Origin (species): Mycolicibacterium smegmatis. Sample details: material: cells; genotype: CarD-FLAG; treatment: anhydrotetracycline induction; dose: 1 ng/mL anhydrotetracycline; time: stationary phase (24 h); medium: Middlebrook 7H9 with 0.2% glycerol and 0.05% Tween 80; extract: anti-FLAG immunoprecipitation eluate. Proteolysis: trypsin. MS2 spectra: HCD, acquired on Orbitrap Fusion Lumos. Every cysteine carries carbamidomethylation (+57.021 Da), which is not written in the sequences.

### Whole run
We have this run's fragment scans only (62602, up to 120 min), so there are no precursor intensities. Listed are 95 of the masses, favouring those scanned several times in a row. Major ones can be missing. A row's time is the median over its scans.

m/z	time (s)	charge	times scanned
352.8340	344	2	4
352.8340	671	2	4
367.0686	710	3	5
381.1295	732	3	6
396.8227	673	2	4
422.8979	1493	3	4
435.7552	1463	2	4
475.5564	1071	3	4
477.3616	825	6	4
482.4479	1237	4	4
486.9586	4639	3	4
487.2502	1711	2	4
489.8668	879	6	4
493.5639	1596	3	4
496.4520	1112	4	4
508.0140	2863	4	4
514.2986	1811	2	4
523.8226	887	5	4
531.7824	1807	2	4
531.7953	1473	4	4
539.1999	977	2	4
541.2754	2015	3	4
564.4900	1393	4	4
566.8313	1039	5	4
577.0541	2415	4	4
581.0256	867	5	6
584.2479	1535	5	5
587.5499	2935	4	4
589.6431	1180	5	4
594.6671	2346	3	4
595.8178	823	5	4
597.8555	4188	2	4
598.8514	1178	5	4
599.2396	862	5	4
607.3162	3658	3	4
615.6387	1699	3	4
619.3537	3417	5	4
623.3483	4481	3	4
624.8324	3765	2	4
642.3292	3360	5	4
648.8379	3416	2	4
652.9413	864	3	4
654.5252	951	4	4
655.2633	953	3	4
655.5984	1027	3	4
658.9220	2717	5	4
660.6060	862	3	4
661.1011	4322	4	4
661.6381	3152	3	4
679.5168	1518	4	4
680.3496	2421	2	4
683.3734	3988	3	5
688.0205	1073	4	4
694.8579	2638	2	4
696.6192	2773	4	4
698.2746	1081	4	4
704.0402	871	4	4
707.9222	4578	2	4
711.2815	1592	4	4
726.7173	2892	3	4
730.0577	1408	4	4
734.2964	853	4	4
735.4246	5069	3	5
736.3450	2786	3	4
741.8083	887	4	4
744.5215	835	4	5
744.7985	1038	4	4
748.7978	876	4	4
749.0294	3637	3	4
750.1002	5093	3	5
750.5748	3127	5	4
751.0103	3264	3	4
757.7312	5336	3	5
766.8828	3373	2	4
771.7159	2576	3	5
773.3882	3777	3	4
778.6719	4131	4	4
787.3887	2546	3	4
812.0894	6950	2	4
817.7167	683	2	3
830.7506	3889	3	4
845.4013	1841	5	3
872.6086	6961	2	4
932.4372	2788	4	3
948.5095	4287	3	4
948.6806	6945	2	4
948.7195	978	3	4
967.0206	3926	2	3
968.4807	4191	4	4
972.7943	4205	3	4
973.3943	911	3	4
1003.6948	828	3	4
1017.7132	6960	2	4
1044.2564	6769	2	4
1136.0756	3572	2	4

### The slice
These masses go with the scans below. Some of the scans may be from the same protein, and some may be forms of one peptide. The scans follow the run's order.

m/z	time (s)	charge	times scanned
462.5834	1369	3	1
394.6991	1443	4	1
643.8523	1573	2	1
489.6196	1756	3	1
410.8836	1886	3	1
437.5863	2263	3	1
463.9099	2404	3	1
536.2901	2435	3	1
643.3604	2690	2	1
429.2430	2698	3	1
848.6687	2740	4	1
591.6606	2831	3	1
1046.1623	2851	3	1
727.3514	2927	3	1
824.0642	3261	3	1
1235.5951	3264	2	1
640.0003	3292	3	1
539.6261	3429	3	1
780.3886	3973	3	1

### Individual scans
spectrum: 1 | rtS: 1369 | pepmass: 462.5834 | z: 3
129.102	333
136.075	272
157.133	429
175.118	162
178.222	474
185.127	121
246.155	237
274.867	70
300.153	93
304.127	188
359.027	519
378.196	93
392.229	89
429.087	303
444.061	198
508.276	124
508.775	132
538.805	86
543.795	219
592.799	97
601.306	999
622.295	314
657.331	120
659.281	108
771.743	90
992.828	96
Peak assignments: 175.118 -> y1 +R, 392.229 -> y7++, 508.276 -> y9++ +MT, 543.795 -> y10++ +A, 601.306 -> y11++ +D, 185.127 -> b2 +AI, 300.153 -> b3 +D, 592.799 -> y11-NH3++, 157.133 -> a2, 508.775 -> y9++ isotope
Possible sequences: {"AIDAMTPIGRGQR": "90%"}
From: ATP synthase subunit alpha (atpA, A0R202)

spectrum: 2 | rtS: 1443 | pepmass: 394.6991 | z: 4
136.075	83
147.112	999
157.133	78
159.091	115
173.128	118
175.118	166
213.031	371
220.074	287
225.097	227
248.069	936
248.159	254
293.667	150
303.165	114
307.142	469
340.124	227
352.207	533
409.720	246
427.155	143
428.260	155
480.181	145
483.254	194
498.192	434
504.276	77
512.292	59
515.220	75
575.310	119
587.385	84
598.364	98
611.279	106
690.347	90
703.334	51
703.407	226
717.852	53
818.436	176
Peak assignments: 147.112 -> y1 +K, 248.159 -> y2 +T, 703.407 -> y6, 352.207 -> y6++, 818.436 -> y7 +D, 409.720 -> y7++, 483.254 -> y8++ +F, 498.192 -> b5, 611.279 -> b6 +I, 480.181 -> b5-H2O, 225.097 -> internal SH, 340.124 -> internal HSD, 427.155 -> internal SHSD
Possible sequences: {"ASHSDIFDGIRETK": "90%"}
From: ATP synthase subunit alpha (atpA, A0R202)

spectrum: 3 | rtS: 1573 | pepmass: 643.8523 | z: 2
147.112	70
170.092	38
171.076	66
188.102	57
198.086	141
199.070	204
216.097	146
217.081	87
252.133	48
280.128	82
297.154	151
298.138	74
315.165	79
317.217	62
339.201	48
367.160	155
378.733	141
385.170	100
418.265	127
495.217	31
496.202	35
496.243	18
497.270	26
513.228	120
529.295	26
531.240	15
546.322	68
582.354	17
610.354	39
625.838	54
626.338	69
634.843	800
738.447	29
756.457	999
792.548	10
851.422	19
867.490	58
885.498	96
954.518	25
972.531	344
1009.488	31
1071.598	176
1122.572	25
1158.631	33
Peak assignments: 147.112 -> y1 +K, 317.217 -> y3 +GI, 418.265 -> y4 +T, 546.322 -> y5 +Q, 756.457 -> y7 +PL, 378.733 -> y7++, 885.498 -> y8 +E, 972.531 -> y9 +S, 1071.598 -> y10 +V, 1158.631 -> y11 +S, 216.097 -> b2 +QS, 315.165 -> b3 +V, 531.240 -> b5 +SE, 529.295 -> y5-NH3, 738.447 -> y7-H2O, 867.490 -> y8-H2O, 954.518 -> y9-H2O, 198.086 -> b2-H2O, 199.070 -> b2-NH3, 297.154 -> b3-H2O, 298.138 -> b3-NH3, 385.170 -> b4-NH3, 513.228 -> b5-H2O, 851.422 -> b8-H2O, 1009.488 -> b10-H2O, 1122.572 -> b11-H2O, 188.102 -> a2, 634.843 -> prec-H2O++, 217.081 -> internal SE, 339.201 -> internal PLQ, 497.270 -> internal PLQTG, 610.354 -> internal PLQTGI
Possible sequences: {"QSVSEPLQTGIK": "99%"}
From: ATP synthase subunit alpha (atpA, A0R202)

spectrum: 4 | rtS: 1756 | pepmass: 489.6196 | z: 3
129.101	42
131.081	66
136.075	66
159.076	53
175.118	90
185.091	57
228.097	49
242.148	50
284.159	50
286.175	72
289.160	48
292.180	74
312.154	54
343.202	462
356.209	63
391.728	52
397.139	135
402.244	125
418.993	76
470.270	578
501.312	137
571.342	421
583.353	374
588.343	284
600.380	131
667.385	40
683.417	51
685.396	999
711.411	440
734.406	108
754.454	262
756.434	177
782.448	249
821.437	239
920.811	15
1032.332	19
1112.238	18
Peak assignments: 175.118 -> y1 +R, 402.244 -> y3 +VQ, 501.312 -> y4 +V, 588.343 -> y5 +S, 685.396 -> y6 +P, 343.202 -> y6++, 756.434 -> y7 +A, 470.270 -> b4, 583.353 -> b5 +L, 292.180 -> b5++, 711.411 -> b6 +Q, 356.209 -> b6++, 782.448 -> b7 +A, 391.728 -> b7++, 667.385 -> y6-H2O, 683.417 -> a6, 754.454 -> a7, 185.091 -> internal PS, 242.148 -> internal LQ, 284.159 -> internal PSV, 286.175 -> internal SVV
Possible sequences: {"RALELQAPSVVQR": "99%"}
From: ATP synthase subunit alpha (atpA, A0R202)

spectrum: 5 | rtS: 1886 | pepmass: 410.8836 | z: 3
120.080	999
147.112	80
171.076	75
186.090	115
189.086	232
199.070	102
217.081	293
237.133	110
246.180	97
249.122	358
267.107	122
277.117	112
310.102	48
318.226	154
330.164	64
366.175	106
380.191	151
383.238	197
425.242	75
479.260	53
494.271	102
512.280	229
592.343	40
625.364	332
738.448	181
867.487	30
Peak assignments: 147.112 -> y1 +K, 246.180 -> y2 +V, 383.238 -> y3 +H, 512.280 -> y4 +E, 625.364 -> y5 +L, 738.448 -> y6 +L, 867.487 -> y7 +E, 277.117 -> b2 +FE, 494.271 -> y4-H2O, 425.242 -> y7-H2O++, 249.122 -> a2, 189.086 -> internal ES-CO, 199.070 -> internal ES-H2O, 217.081 -> internal ES, 237.133 -> internal HV, 267.107 -> internal EH, 330.164 -> internal SEL, 366.175 -> internal EHV, 380.191 -> internal LEH, 479.260 -> internal LEHV, 120.080 -> imm. F
Possible sequences: {"FESELLEHVK": "99%"}
From: ATP synthase subunit alpha (atpA, A0R202)

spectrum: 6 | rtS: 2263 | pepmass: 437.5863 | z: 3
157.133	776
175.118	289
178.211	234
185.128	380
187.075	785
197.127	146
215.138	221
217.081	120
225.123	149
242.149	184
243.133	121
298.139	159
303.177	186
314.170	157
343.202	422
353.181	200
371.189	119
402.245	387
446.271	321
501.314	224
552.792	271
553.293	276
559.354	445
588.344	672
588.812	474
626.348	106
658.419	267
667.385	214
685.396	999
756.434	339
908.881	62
Relative to scan 4, this peptide measures about 156.10 Da lighter. The peaks in common include scan 4's y1, y3, y4, y5, y6, y6++ and y7. Shifted by that mass: scan 4's b4 to 314.170 (b3 here), b7 to 626.348 (b6 here).
Peak assignments: 175.118 -> y1 +R, 303.177 -> y2 +Q, 402.245 -> y3 +V, 501.314 -> y4 +V, 588.344 -> y5 +S, 685.396 -> y6 +P, 343.202 -> y6++, 756.434 -> y7 +A, 185.128 -> b2 +AL, 314.170 -> b3 +E, 626.348 -> b6 +LQA, 667.385 -> y6-H2O, 157.133 -> a2, 215.138 -> internal LE-CO, 225.123 -> internal LE-H2O, 242.149 -> internal LQ, 243.133 -> internal LE, 353.181 -> internal ELQ-H2O, 371.189 -> internal ELQ
Possible sequences: {"ALELQAPSVVQR": "99%"}
From: ATP synthase subunit alpha (atpA, A0R202)

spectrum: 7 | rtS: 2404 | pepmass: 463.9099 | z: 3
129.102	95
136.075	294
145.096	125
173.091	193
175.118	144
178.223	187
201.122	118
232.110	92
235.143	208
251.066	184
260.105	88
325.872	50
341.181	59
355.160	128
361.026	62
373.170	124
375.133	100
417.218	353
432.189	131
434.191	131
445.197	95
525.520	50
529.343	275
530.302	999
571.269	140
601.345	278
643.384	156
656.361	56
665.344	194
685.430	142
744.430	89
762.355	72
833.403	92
Peak assignments: 175.118 -> y1 +R, 417.218 -> y3 +NQ, 530.302 -> y4 +L, 643.384 -> y5 +I, 744.430 -> y6 +T, 173.091 -> b2 +TA, 432.189 -> b4 +VC, 145.096 -> a2, 375.133 -> internal CVD
Possible sequences: {"TAVCVDTILNQR": "99%"}
From: ATP synthase subunit alpha (atpA, A0R202)

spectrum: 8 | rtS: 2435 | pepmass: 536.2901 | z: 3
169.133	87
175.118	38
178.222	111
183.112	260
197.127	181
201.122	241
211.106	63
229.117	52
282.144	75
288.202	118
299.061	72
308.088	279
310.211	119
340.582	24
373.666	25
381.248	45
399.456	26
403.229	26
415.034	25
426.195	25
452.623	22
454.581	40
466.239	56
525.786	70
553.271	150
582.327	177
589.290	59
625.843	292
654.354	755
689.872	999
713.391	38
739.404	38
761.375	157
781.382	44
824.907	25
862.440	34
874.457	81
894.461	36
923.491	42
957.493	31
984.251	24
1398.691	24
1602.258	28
Peak assignments: 175.118 -> y1 +R, 466.239 -> y3 +QY, 553.271 -> y4 +S, 781.382 -> y6 +DL, 894.461 -> y7 +L, 525.786 -> y8++ +R, 582.327 -> y9++ +L, 625.843 -> y10++ +S, 654.354 -> y11++ +G, 689.872 -> y12++ +A, 739.404 -> y13++ +V, 229.117 -> b2 +EV, 713.391 -> b7, 211.106 -> b2-H2O, 282.144 -> b3-H2O, 426.195 -> b5-H2O, 923.491 -> b9-H2O, 201.122 -> a2
Possible sequences: {"EVAGSLRLDLSQYR": "99%"}
From: ATP synthase subunit alpha (atpA, A0R202)

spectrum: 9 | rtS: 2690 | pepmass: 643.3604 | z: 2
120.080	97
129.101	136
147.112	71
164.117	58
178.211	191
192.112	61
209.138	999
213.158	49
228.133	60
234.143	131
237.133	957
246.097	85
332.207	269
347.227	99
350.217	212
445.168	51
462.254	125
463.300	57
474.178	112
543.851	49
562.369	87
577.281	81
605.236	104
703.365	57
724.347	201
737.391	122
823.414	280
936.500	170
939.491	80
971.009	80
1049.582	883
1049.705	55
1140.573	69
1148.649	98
Peak assignments: 147.112 -> y1 +K, 234.143 -> y2 +S, 347.227 -> y3 +L, 462.254 -> y4 +D, 577.281 -> y5 +D, 724.347 -> y6 +F, 823.414 -> y7 +V, 936.500 -> y8 +I, 1049.582 -> y9 +L, 1148.649 -> y10 +V, 237.133 -> b2 +HV, 350.217 -> b3 +L, 463.300 -> b4 +I, 562.369 -> b5 +V, 939.491 -> b8 +FDD, 129.101 -> y1-H2O, 332.207 -> b3-H2O, 209.138 -> a2, 213.158 -> internal VL, 120.080 -> imm. F
Possible sequences: {"HVLIVFDDLSK": "99%"}
From: ATP synthase subunit alpha (atpA, A0R202)

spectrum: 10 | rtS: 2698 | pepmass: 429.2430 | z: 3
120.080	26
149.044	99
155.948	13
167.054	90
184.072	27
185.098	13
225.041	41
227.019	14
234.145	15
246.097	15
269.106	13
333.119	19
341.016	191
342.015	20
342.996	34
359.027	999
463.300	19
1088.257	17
Peak assignments: 234.145 -> y2 +SK, 463.300 -> b4, 120.080 -> imm. F
Possible sequences: {"HVLIVFDDLSK": "60%"}
From: ATP synthase subunit alpha (atpA, A0R202), if the peptide is right

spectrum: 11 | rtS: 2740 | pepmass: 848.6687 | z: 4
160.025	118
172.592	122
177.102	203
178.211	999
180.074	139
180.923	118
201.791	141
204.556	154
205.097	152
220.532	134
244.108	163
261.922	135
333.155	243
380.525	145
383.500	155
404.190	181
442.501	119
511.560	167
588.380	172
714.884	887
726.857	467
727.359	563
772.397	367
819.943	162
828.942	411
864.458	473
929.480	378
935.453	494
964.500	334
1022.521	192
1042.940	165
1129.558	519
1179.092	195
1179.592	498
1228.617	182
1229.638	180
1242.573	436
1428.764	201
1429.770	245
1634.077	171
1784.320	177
Peak assignments: 588.380 -> y5, 1428.764 -> y12, 714.884 -> y12++, 772.397 -> y13++ +D, 828.942 -> y14++ +L, 864.458 -> y15++ +A, 964.500 -> y17++ +AE, 1129.558 -> y20++ +SEN, 1179.092 -> y21++ +V, 1228.617 -> y22++ +V, 205.097 -> b2 +GF, 333.155 -> b3 +Q, 404.190 -> b4 +A, 819.943 -> y14-H2O++, 177.102 -> a2, 1179.592 -> y21++ isotope, 1429.770 -> y12 isotope
Possible sequences: {"GFQASDGSSVVVSENAEALDPEDLEKESVKVR": "90%"}
From: ATP synthase subunit alpha (atpA, A0R202)

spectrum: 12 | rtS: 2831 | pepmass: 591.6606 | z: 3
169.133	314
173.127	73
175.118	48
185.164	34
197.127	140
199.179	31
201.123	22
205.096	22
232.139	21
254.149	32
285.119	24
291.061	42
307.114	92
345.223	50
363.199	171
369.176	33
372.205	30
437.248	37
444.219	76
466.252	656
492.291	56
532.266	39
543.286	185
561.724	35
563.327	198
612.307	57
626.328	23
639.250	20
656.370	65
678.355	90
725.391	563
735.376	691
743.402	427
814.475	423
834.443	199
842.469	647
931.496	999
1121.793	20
Peak assignments: 175.118 -> y1 +R, 232.139 -> y2 +G, 345.223 -> y3 +L, 492.291 -> y4 +F, 563.327 -> y5 +A, 678.355 -> y6 +D, 735.376 -> y7 +G, 834.443 -> y8 +V, 931.496 -> y9 +P, 466.252 -> y9++, 444.219 -> b4, 543.286 -> b5 +V, 656.370 -> b6 +L, 743.402 -> b7 +S, 372.205 -> b7++, 842.469 -> b8 +V, 725.391 -> b7-H2O, 363.199 -> b7-H2O++, 814.475 -> a8, 169.133 -> internal VP-CO, 173.127 -> internal LS-CO, 197.127 -> internal VP, 201.123 -> internal LS, 254.149 -> internal PVG, 369.176 -> internal PVGD
Possible sequences: {"RTGEVLSVPVGDAFLGR": "99%"}
From: ATP synthase subunit alpha (atpA, A0R202)

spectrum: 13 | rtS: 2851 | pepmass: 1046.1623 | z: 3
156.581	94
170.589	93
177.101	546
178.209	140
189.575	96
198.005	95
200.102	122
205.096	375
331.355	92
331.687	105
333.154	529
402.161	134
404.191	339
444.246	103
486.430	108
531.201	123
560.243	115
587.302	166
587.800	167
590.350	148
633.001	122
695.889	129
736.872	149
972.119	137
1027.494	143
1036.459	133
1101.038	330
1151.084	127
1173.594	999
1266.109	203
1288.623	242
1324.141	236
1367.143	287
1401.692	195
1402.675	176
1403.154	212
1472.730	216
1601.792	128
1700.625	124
Compared with scan 11, the neutral mass is about 255.18 Da lighter. Shared peaks include that scan's b2, b3 and b4. Moved by the same mass, divided by the ion's charge: scan 11's y12 to 1173.594 (y10 here), y12++ to 587.302 (y10++ here), y15++ to 736.872 (y13++ here), y22++ to 1101.038 (y20++ here).
Peak assignments: 590.350 -> y5, 1173.594 -> y10, 587.302 -> y10++, 1288.623 -> y11 +D, 1401.692 -> y12 +L, 1472.730 -> y13 +A, 736.872 -> y13++, 1601.792 -> y14 +E, 1101.038 -> y20++, 1266.109 -> y24++, 1367.143 -> y26++ +SD, 1402.675 -> y27++ +A, 205.096 -> b2 +GF, 333.154 -> b3 +Q, 404.191 -> b4 +A, 444.246 -> y4-H2O, 177.101 -> a2, 200.102 -> internal QA, 402.161 -> internal QASD, 587.800 -> y10++ isotope
Possible sequences: {"GFQASDGSSVVVSENAEALDPEDLEKESVK": "90%"}
From: ATP synthase subunit alpha (atpA, A0R202)

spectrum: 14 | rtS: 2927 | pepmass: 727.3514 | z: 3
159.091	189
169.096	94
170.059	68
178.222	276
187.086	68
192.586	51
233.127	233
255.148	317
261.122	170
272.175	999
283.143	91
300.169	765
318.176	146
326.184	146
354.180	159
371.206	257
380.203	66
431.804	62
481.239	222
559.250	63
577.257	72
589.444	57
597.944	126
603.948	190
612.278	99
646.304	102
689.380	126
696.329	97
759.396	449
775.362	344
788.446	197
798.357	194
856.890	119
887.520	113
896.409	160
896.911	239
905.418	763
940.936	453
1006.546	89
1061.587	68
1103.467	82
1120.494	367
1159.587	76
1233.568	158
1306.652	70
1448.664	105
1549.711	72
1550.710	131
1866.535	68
Peak assignments: 318.176 -> y3 +NGK, 481.239 -> y4 +Y, 612.278 -> y5 +M, 798.357 -> y6 +W, 1120.494 -> y9 +GQH, 1233.568 -> y10 +I, 696.329 -> y12++ +SA, 1448.664 -> y13 +G, 1549.711 -> y14 +T, 775.362 -> y14++, 856.890 -> y15++ +Y, 905.418 -> y16++ +P, 603.948 -> y16+++, 940.936 -> y17++ +A, 300.169 -> b2 +WL, 371.206 -> b3 +A, 1103.467 -> y9-NH3, 896.409 -> y16-H2O++, 896.911 -> y16-NH3++, 272.175 -> a2, 169.096 -> internal AP, 233.127 -> internal PY-CO, 261.122 -> internal PY, 577.257 -> internal PYTGSA, 159.091 -> imm. W, 1550.710 -> y14 isotope
Possible sequences: {"WLAPYTGSAIGQHWMYNGK": "99%"}
From: ATP synthase subunit alpha (atpA, A0R202)

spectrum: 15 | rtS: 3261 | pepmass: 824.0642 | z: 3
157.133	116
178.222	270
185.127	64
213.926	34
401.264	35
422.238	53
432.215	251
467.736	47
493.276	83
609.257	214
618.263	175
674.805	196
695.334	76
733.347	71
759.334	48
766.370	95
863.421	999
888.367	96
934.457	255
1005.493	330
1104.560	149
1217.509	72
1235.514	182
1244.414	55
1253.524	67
Peak assignments: 422.238 -> y4, 493.276 -> y5 +A, 695.334 -> y7 +SD, 766.370 -> y8 +A, 863.421 -> y9 +P, 432.215 -> y9++, 934.457 -> y10 +A, 467.736 -> y10++, 1005.493 -> y11 +A, 1104.560 -> y12 +V, 185.127 -> b2 +AL, 759.334 -> b8, 888.367 -> b9 +E, 1253.524 -> b12 +YTT, 1235.514 -> b12-H2O, 157.133 -> a2
Possible sequences: {"ALEEGGAMEYTTIVAAPASDAAGFK": "99%"}
From: ATP synthase subunit alpha (atpA, A0R202)

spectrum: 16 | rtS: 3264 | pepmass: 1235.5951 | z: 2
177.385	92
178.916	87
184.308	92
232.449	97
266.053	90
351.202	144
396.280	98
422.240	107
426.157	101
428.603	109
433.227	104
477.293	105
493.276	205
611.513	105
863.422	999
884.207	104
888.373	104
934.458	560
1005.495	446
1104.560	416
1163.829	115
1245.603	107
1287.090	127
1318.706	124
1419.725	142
Same neutral mass as scan 15, at another charge and at about the same time. The peaks in common include that scan's b9, y4, y5, y9, y10, y11 and y12.
Peak assignments: 351.202 -> y3 +GFK, 422.240 -> y4 +A, 493.276 -> y5 +A, 863.422 -> y9, 934.458 -> y10 +A, 1005.495 -> y11 +A, 1104.560 -> y12 +V, 1318.706 -> y14 +TI, 1419.725 -> y15 +T, 888.373 -> b9
Possible sequences: {"ALEEGGAMEYTTIVAAPASDAAGFK": "90%"}
From: ATP synthase subunit alpha (atpA, A0R202)

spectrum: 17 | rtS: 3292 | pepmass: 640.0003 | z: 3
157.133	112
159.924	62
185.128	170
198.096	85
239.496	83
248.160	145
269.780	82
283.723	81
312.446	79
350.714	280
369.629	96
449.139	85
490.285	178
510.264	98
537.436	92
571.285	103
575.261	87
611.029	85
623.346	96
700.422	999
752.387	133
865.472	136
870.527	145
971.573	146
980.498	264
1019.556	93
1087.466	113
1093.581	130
Peak assignments: 248.160 -> y2 +TK, 490.285 -> y4 +IE, 700.422 -> y6 +PI, 350.714 -> y6++, 870.527 -> y8 +GL, 971.573 -> y9 +T, 1087.466 -> b12-H2O
Possible sequences: {"LSDELGGGSMTGLPIIETK": "90%"}
From: ATP synthase subunit alpha (atpA, A0R202)
Another precursor seems to contribute: LALDLEIATYR (2+, m/z 639.36): 185.128 -> b2, 510.264 -> y4, 623.346 -> y5, 752.387 -> y6, 865.472 -> y7, 980.498 -> y8, 1093.581 -> y9

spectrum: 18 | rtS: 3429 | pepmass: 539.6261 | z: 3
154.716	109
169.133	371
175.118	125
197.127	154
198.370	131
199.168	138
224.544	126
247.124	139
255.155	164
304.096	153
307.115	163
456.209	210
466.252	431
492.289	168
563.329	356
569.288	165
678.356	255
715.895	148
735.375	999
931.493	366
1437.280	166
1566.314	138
Relative to scan 12, this peptide measures about 156.10 Da lighter. The peaks in common include scan 12's y1, y4, y5, y6, y7, y9 and y9++.
Peak assignments: 175.118 -> y1 +R, 492.289 -> y4 +FLG, 563.329 -> y5 +A, 678.356 -> y6 +D, 735.375 -> y7 +G, 931.493 -> y9 +PV, 466.252 -> y9++, 569.288 -> b6-H2O, 169.133 -> internal VP-CO, 197.127 -> internal VP
Possible sequences: {"TGEVLSVPVGDAFLGR": "90%"}
From: ATP synthase subunit alpha (atpA, A0R202)

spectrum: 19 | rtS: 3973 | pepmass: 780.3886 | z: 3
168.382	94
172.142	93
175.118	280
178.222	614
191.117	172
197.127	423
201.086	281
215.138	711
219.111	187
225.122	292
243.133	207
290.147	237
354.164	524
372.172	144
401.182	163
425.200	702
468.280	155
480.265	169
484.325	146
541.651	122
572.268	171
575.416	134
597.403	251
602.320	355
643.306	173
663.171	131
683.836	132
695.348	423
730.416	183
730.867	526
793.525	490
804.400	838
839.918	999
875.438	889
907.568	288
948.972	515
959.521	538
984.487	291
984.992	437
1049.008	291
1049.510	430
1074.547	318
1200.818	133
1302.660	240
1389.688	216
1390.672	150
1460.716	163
Peak assignments: 175.118 -> y1 +R, 290.147 -> y2 +D, 602.320 -> y5 +AQL, 730.416 -> y6 +K, 959.521 -> y9 +AAS, 480.265 -> y9++, 1074.547 -> y10 +D, 1302.660 -> y12 +DL, 1389.688 -> y13 +S, 695.348 -> y13++, 1460.716 -> y14 +A, 730.867 -> y14++, 804.400 -> y15++ +F, 839.918 -> y16++ +A, 875.438 -> y17++ +A, 948.972 -> y18++ +F, 984.487 -> y19++ +A, 1049.008 -> y20++ +E, 243.133 -> b2 +EL, 372.172 -> b3 +E, 225.122 -> b2-H2O, 354.164 -> b3-H2O, 425.200 -> b4-H2O, 572.268 -> b5-H2O, 643.306 -> b6-H2O, 215.138 -> a2, 191.117 -> internal AF-CO, 201.086 -> internal EA, 219.111 -> internal AF, 984.992 -> y19++ isotope, 1049.510 -> y20++ isotope
Possible sequences: {"ELEAFAAFASDLDAASKAQLDR": "99%"}
From: ATP synthase subunit alpha (atpA, A0R202)

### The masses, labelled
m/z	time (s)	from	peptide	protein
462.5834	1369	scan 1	AIDAMTPIGRGQR	atpA
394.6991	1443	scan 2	ASHSDIFDGIRETK	atpA
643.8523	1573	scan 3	QSVSEPLQTGIK	atpA
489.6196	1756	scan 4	RALELQAPSVVQR	atpA
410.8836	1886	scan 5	FESELLEHVK	atpA
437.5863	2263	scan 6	ALELQAPSVVQR	atpA
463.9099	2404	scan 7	TAVCVDTILNQR	atpA
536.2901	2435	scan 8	EVAGSLRLDLSQYR	atpA
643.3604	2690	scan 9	HVLIVFDDLSK	atpA
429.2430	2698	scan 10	HVLIVFDDLSK (uncertain)	atpA, if the peptide is right
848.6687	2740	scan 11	GFQASDGSSVVVSENAEALDPEDLEKESVKVR	atpA
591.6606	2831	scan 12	RTGEVLSVPVGDAFLGR	atpA
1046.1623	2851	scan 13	GFQASDGSSVVVSENAEALDPEDLEKESVK	atpA
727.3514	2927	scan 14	WLAPYTGSAIGQHWMYNGK	atpA
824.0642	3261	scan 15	ALEEGGAMEYTTIVAAPASDAAGFK	atpA
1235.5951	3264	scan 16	ALEEGGAMEYTTIVAAPASDAAGFK	atpA
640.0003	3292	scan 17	LSDELGGGSMTGLPIIETK	atpA
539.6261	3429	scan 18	TGEVLSVPVGDAFLGR	atpA
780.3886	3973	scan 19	ELEAFAAFASDLDAASKAQLDR	atpA

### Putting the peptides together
- Scans 1, 2, 3, 4, 5, 6, 7, 8, 9, 11, 12, 13, 14, 15, 16, 17, 18 and 19: 17 peptides of ATP synthase subunit alpha (atpA, A0R202). These scans cover residues 93-109, 130-167, 179-190, 222-276, 315-333, 388-423, 467-490 and 510-541 of its 548 residues. Scan 10 may belong here too.